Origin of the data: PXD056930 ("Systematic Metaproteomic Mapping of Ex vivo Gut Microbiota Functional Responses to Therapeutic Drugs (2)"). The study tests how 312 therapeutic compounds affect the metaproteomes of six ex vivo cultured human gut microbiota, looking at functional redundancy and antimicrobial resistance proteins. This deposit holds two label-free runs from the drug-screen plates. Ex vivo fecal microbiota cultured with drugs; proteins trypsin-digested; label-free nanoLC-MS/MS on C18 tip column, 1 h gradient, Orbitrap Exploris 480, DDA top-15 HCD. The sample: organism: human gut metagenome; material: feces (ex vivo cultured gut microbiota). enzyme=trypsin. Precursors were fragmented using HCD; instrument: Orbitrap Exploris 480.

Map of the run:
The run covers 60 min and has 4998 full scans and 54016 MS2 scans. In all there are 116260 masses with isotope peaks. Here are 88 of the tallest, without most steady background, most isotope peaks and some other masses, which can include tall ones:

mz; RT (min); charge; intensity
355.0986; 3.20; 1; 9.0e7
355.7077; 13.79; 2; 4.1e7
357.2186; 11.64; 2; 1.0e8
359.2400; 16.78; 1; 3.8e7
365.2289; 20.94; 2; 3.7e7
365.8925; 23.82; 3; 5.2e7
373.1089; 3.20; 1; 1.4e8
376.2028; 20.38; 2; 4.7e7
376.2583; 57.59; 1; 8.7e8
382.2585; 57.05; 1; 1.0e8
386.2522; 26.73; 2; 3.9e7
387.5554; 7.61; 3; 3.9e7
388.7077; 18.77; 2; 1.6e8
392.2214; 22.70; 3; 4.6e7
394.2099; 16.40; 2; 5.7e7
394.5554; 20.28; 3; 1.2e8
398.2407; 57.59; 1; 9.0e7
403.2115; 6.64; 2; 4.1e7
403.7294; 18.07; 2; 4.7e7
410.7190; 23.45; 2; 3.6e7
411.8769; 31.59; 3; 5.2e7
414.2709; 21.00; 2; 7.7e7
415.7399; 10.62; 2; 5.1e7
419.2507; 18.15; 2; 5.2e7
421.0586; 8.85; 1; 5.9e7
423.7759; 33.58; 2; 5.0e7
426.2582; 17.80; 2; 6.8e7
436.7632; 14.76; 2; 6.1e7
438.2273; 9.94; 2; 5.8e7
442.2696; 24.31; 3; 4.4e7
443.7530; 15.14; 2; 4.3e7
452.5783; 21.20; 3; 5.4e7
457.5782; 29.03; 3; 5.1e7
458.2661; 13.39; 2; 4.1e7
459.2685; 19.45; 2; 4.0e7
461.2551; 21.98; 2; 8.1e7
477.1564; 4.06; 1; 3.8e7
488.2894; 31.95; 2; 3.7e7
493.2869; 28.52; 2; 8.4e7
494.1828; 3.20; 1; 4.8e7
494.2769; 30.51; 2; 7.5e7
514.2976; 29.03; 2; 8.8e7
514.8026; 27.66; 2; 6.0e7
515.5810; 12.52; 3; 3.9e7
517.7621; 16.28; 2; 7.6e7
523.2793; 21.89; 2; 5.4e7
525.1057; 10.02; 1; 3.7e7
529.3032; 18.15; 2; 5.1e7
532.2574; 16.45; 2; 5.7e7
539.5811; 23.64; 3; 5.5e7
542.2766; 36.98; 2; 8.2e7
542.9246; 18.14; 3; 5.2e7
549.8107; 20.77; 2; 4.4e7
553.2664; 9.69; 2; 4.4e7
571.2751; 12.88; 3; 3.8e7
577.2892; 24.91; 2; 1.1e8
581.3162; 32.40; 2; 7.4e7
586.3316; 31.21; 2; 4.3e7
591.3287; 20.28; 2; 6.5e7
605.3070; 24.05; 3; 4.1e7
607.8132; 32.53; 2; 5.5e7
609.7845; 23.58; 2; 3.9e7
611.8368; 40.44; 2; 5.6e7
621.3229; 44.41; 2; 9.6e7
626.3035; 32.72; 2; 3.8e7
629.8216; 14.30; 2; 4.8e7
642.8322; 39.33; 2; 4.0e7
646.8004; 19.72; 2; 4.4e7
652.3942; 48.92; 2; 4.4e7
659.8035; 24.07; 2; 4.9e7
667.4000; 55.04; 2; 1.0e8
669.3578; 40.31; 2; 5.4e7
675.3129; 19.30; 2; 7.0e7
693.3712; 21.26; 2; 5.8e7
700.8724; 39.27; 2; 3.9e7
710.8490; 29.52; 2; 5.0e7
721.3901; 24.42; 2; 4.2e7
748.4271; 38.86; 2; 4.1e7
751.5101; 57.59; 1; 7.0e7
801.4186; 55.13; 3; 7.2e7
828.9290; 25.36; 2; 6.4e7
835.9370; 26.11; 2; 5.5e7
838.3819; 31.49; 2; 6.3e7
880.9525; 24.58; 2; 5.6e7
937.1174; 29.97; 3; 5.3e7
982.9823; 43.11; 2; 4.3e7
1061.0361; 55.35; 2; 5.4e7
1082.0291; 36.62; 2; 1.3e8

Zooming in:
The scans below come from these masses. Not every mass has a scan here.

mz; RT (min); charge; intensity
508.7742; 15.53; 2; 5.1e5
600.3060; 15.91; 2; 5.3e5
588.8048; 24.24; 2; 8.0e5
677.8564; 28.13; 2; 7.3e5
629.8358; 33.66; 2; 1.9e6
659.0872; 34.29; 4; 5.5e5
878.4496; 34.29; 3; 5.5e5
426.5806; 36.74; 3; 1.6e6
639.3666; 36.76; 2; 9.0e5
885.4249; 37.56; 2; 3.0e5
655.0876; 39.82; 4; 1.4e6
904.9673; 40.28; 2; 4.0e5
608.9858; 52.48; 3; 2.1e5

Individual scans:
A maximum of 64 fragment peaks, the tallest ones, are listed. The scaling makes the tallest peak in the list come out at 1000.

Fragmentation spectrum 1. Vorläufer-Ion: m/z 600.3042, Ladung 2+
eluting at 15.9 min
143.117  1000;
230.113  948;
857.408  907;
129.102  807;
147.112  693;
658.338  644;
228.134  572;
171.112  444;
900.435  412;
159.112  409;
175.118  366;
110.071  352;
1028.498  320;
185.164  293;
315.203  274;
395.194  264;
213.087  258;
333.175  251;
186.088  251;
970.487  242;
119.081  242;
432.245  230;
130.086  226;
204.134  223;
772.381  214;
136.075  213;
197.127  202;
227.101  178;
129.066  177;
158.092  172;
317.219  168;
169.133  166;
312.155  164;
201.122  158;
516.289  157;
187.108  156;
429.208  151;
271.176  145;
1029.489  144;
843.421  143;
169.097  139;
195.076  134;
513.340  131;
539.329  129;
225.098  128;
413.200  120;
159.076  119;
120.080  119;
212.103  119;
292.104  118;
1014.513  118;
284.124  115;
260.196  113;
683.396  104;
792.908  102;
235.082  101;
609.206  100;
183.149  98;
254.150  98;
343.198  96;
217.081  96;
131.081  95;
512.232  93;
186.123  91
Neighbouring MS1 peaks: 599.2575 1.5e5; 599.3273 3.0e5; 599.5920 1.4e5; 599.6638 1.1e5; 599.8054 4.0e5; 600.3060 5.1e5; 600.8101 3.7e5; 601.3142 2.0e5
Candidates:
* GLGAGANPEVGEK at M+1 (prob. 0.98)
Identified fragments:
ion	m/z
a2	143.117
y1-H2O	129.102
y1	147.112
y6	658.338
b3	228.134
b2	171.112
y9	900.435
y11	1028.498
y3	333.175
internal-GAG	186.088
y4	432.245
y1-NH3	130.086
y7	772.381
y8	843.421
internal-PEVGE	512.232

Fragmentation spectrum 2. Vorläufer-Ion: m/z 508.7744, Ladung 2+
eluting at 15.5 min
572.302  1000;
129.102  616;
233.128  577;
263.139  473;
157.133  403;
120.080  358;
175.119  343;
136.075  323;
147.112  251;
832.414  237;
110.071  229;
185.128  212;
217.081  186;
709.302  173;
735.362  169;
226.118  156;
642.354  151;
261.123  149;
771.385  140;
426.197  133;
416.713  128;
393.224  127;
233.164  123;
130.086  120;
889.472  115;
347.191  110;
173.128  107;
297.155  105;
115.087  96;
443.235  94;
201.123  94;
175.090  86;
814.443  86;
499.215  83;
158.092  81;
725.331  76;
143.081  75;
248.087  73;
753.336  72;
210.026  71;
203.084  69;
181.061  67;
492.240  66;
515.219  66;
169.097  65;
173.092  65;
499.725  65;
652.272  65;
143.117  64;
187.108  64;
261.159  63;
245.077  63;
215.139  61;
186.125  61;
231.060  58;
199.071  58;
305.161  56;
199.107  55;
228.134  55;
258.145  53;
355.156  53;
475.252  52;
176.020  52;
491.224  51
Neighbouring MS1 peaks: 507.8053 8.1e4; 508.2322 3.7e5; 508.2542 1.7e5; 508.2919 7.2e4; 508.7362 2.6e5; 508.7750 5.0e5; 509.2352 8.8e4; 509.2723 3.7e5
Candidates:
* IAPYPQAEK (prob. 0.99)
Identified fragments:
ion	m/z
y5	572.302
y1-H2O	129.102
a2	157.133
Y immonium	136.075
y1	147.112
y7	832.414
b2	185.128
y6	735.362
internal-PQAE	426.197
y7(2+)	416.713
y1-NH3	130.086
y3	347.191
internal-PQA	297.155
y2-H2O	258.145
y4	475.252

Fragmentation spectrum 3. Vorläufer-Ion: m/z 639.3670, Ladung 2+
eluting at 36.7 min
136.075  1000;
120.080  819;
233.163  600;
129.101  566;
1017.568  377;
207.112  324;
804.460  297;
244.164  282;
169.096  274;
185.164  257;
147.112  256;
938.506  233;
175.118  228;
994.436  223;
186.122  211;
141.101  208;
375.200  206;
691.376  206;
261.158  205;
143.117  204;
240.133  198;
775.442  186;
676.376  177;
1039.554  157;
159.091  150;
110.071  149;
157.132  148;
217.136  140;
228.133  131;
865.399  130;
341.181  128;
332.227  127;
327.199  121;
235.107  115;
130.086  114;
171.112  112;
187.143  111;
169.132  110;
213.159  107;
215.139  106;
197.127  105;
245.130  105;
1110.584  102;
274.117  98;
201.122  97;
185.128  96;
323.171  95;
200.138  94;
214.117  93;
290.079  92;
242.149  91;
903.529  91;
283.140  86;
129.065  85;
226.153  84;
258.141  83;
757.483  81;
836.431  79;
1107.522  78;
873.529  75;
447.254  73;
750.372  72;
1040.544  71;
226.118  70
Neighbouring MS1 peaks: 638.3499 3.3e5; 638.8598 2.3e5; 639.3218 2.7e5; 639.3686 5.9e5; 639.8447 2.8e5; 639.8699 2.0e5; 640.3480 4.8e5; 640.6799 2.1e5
Candidates:
* FINVIMLDGKK (prob. 0.99)
Identified fragments:
ion	m/z
F immonium	120.080
a2	233.163
y1-H2O	129.101
y9	1017.568
y7	804.460
y1	147.112
b3	375.200
y6	691.376
b2	261.158
y3	332.227
internal-INV	327.199
y1-NH3	130.086
y8	903.529
y4	447.254

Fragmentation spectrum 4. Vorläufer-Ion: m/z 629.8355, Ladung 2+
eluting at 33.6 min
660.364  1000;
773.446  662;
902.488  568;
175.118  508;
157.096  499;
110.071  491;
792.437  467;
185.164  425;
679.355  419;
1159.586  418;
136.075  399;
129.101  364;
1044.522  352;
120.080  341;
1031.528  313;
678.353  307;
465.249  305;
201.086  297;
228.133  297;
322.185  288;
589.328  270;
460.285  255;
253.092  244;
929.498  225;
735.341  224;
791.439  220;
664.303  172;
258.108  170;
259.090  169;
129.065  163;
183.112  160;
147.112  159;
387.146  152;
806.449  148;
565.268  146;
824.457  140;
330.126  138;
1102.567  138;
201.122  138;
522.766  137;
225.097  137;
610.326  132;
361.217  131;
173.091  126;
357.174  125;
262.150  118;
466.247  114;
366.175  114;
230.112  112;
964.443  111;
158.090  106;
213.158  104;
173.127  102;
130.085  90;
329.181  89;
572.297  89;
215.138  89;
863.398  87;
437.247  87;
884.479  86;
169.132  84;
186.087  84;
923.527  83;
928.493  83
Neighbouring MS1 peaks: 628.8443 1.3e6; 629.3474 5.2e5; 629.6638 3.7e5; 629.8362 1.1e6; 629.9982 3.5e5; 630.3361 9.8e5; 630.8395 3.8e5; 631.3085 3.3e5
Candidates:
* VGAEEIAEVVSR (prob. 0.99)
Identified fragments:
ion	m/z
y6	660.364
y7	773.446
y8	902.488
y1	175.118
b2	157.096
y11	1159.586
a2	129.101
y9	1031.528
internal-AE	201.086
b3	228.133
y5	589.328
y4	460.285
internal-GAE	258.108
internal-EE	259.090
internal-GA	129.065
internal-GAEE	387.146
internal-AEE	330.126
y10	1102.567
y3	361.217
internal-AE-CO	173.091
b4	357.174
y2	262.150
y1-NH3	158.090
a4	329.181
y5-NH3	572.297
y8-H2O	884.479

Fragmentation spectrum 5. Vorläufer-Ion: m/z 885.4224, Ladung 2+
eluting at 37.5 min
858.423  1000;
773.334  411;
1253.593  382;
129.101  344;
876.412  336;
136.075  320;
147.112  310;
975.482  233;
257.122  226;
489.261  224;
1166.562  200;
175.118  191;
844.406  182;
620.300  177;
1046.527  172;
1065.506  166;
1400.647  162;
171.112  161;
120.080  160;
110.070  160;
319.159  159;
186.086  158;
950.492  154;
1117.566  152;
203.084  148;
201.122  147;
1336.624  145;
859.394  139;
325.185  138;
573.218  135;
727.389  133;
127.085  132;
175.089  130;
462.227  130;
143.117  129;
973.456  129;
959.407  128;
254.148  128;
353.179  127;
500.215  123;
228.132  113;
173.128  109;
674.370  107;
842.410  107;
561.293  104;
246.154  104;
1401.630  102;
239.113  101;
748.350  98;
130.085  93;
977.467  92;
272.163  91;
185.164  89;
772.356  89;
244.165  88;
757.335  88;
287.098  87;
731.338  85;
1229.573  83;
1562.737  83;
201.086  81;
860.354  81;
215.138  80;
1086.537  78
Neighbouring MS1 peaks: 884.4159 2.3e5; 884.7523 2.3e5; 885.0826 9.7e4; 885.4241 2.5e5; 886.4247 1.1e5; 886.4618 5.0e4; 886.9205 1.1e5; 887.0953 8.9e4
Candidates:
* QGALM[Oxidation]STDFELVSEAR (prob. 0.99)
Identified fragments:
ion	m/z
y11	1253.593
p-H2O(2+)	876.412
b3	257.122
y10	1166.562
y1	175.118
y9	1065.506
F immonium	120.080
b2	186.086
y8	950.492
y12-CH4SO	1336.624
y4	462.227
b4-NH3	353.179
b5-NH3	500.215
y5	561.293
y2	246.154
b3-H2O	239.113
y13-H2O(2+)	748.350

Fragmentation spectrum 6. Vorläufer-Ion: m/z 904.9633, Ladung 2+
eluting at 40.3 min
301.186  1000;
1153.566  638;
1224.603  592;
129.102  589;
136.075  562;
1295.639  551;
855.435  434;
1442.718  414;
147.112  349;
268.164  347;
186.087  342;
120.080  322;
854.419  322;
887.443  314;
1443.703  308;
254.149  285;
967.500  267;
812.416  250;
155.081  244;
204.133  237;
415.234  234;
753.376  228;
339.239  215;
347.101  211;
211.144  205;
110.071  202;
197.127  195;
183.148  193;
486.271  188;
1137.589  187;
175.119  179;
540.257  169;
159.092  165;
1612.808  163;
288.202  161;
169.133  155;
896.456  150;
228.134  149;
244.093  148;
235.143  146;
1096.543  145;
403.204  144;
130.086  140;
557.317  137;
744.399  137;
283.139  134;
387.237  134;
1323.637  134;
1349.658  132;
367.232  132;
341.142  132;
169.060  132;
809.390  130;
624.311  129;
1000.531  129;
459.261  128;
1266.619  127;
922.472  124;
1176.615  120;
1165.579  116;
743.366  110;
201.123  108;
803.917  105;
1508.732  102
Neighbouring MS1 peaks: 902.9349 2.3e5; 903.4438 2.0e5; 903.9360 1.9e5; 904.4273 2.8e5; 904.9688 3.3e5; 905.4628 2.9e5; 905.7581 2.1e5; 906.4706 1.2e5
Candidates:
* VPGLFAAGEITGGVHGGNR (prob. 0.90)
Identified fragments:
ion	m/z
y12	1153.566
y13	1224.603
y14	1295.639
y18(2+)	855.435
y15	1442.718
internal-PGL	268.164
F immonium	120.080
y9	854.419
b3	254.149
y10	967.500
internal-PGLF	415.234
y8	753.376
a4	339.239
H immonium	110.071
b2	197.127
internal-PGLFA	486.271
y1	175.119
y5	540.257
y17	1612.808
a2	169.133
p-NH3(2+)	896.456
y11	1096.543
y4	403.204
b4	367.232

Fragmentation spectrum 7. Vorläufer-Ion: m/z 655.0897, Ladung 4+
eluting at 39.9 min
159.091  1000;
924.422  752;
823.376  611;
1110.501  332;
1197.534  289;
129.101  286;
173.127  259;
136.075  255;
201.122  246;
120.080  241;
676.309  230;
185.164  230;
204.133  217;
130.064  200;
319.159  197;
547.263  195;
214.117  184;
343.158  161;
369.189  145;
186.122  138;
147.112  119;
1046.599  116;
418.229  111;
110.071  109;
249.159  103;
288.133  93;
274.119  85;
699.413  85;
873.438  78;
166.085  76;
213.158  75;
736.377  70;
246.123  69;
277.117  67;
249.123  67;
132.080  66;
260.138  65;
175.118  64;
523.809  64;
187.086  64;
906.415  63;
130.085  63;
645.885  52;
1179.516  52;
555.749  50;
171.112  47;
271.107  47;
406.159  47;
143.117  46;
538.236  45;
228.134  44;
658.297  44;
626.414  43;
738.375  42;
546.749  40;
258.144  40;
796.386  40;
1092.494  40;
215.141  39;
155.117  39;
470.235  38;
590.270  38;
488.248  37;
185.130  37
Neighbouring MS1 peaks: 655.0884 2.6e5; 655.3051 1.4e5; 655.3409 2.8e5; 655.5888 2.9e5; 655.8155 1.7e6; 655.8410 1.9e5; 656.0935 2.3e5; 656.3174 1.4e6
Candidates:
* VLNDKWGITDGLMTTVHSTTATQK (prob. 0.60)
Identified fragments:
ion	m/z
W immonium	159.091
y1-H2O	129.101
a2	185.164
internal-LND	343.158
y1	147.112
H immonium	110.071
y8	873.438
b2	213.158
y7	736.377
y1-NH3	130.085
y14(2+)	738.375
y2-NH3	258.144
b7-NH3	796.386

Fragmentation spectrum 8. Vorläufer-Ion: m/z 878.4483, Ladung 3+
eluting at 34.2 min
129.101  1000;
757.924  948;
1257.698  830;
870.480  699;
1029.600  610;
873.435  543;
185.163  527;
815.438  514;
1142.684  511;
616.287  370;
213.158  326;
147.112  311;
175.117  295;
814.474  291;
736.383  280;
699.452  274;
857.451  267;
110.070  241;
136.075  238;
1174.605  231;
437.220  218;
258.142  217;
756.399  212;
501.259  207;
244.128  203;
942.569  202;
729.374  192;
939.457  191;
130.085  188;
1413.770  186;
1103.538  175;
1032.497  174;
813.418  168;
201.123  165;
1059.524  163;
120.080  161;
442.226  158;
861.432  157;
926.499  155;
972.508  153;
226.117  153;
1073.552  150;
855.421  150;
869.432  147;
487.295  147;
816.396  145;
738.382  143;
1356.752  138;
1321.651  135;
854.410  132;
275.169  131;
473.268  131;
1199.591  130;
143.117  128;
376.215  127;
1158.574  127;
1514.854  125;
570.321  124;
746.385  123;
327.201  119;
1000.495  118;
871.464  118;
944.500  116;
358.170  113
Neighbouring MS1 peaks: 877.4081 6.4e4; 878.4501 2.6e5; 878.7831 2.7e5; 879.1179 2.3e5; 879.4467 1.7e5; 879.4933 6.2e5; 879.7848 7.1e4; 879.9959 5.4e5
Candidates:
* VLNDKWGITDGLM[Oxidation]TTVHSTTATQK (prob. 0.99)
Identified fragments:
ion	m/z
y1-H2O	129.101
y8	873.435
a2	185.163
b2	213.158
y1	147.112
y7	736.383
H immonium	110.070
y11	1174.605
y8(2+)	437.220
y2-NH3	258.142
b6	756.399
y18(2+)	939.457
y1-NH3	130.085
y19(2+)	1032.497
b7	813.418
b4	442.226
b8	926.499
y9	972.508
y10	1073.552
y8-H2O	855.421
b6-H2O	738.382
y12	1321.651
y16(2+)	854.410
y2	275.169
b11	1199.591
y3	376.215
b5	570.321
b3	327.201
y19-CH4SO(2+)	1000.495
internal-NDK	358.170

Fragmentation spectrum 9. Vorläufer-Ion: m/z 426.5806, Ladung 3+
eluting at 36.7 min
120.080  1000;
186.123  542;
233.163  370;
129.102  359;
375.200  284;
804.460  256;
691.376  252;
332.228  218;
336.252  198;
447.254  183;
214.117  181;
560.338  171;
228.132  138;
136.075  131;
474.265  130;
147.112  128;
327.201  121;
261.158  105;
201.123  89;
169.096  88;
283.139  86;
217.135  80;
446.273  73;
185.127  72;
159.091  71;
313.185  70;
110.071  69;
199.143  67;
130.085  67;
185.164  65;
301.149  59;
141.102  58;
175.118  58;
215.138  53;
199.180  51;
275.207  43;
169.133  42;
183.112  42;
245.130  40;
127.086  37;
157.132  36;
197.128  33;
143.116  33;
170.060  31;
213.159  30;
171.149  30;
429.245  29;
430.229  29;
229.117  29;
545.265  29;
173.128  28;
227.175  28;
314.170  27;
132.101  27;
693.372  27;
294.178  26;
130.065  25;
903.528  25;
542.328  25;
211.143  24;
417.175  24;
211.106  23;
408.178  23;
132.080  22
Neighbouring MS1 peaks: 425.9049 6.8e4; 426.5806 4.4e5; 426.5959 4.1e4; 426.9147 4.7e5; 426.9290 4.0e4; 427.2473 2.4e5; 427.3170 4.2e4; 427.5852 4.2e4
The same neutral mass as scan 3, in a different charge state and at about the same time. Recurring here: scan 3's b2, b3, y1, y3, y4, y6, y7 and y8.
Candidates:
* FINVIMLDGKK (prob. 0.99)
Identified fragments:
ion	m/z
F immonium	120.080
internal-GK	186.123
a2	233.163
y1-H2O	129.102
b3	375.200
y7	804.460
y6	691.376
y3	332.228
y4	447.254
internal-NV	214.117
y5	560.338
internal-IN	228.132
b4	474.265
y1	147.112
internal-INV	327.201
b2	261.158
internal-LD-CO	201.123
internal-IM-CO	217.135
a4	446.273
y1-NH3	130.085
internal-VI-CO	185.164
internal-DGK	301.149
y2	275.207
internal-IM	245.130
internal-VI	213.159
y4-H2O	429.245
y4-NH3	430.229
internal-LD	229.117
y8	903.528
y5-H2O	542.328
internal-MLDG	417.175

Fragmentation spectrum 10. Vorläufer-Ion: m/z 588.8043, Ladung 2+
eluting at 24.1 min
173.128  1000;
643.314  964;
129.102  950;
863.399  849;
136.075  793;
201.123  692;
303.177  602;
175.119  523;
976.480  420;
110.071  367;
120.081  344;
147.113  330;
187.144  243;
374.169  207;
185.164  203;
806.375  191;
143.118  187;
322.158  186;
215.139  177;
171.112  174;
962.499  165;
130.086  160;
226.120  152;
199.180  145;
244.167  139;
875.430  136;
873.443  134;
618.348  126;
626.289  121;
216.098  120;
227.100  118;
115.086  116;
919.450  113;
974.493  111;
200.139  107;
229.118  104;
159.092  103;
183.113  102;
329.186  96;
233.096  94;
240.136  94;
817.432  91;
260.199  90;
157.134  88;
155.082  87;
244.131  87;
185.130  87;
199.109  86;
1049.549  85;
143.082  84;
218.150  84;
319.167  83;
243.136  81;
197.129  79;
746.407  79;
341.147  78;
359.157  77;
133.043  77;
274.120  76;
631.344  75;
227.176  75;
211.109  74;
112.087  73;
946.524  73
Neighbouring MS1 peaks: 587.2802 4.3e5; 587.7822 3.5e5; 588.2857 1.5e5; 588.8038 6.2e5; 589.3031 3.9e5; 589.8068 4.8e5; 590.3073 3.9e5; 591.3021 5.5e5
Candidates:
* SLIGYPQDQR (prob. 0.99)
Identified fragments:
ion	m/z
a2	173.128
y5	643.314
y7	863.399
Y immonium	136.075
b2	201.123
y2	303.177
y1	175.119
y8	976.480
y6	806.375
internal-IG-CO	143.118
y5(2+)	322.158
internal-IG	171.112
internal-PQ	226.120
internal-LI-CO	199.180
y5-NH3	626.289
b2-H2O	183.113
internal-PQD	341.147
b6	631.344
internal-LI	227.176
R-NH3 immonium	112.087

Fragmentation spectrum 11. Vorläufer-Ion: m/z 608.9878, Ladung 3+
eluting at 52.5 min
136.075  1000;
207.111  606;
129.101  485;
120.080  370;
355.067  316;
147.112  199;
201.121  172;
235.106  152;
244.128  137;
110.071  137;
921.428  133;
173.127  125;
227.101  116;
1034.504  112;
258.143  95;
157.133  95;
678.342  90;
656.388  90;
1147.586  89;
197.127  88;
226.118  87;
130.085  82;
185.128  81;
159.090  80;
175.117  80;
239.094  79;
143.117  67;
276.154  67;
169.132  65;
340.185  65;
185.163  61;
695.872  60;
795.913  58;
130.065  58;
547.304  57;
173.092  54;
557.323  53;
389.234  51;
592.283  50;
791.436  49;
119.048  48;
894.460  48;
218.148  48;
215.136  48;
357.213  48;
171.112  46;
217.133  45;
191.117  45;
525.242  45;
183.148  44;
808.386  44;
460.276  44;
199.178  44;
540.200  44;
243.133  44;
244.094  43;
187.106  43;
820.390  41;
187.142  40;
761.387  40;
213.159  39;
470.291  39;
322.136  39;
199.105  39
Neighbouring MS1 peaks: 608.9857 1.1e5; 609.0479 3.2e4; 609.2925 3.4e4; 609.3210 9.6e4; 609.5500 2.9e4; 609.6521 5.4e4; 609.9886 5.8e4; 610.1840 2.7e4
Candidates:
* AYSLDKIINEMSAIEK (prob. 0.99)
Identified fragments:
ion	m/z
Y immonium	136.075
a2	207.111
y1-H2O	129.101
y1	147.112
internal-SL	201.121
b2	235.106
internal-DK	244.128
y8	921.428
internal-SL-CO	173.127
y9	1034.504
y2-H2O	258.143
internal-AI-CO	157.133
b6	678.342
b10	1147.586
y1-NH3	130.085
internal-AI	185.128
y2	276.154
y12(2+)	695.872
y14(2+)	795.913
y2-NH3(2+)	130.065
y5	547.304
y3	389.234
b7	791.436
internal-IE-CO	215.136
internal-LDK	357.213
y4	460.276
internal-IE	243.133
internal-LDKI	470.291
b3	322.136

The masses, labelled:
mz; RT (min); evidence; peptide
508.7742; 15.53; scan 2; IAPYPQAEK
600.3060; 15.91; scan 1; GLGAGANPEVGEK at M+1
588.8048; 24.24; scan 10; SLIGYPQDQR
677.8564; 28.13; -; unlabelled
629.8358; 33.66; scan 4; VGAEEIAEVVSR
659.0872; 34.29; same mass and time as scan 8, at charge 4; VLNDKWGITDGLM[Oxidation]TTVHSTTATQK
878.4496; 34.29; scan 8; VLNDKWGITDGLM[Oxidation]TTVHSTTATQK
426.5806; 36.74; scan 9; FINVIMLDGKK
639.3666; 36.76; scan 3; FINVIMLDGKK
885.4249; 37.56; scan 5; QGALM[Oxidation]STDFELVSEAR
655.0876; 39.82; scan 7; VLNDKWGITDGLMTTVHSTTATQK (uncertain)
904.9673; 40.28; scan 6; VPGLFAAGEITGGVHGGNR
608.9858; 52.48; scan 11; AYSLDKIINEMSAIEK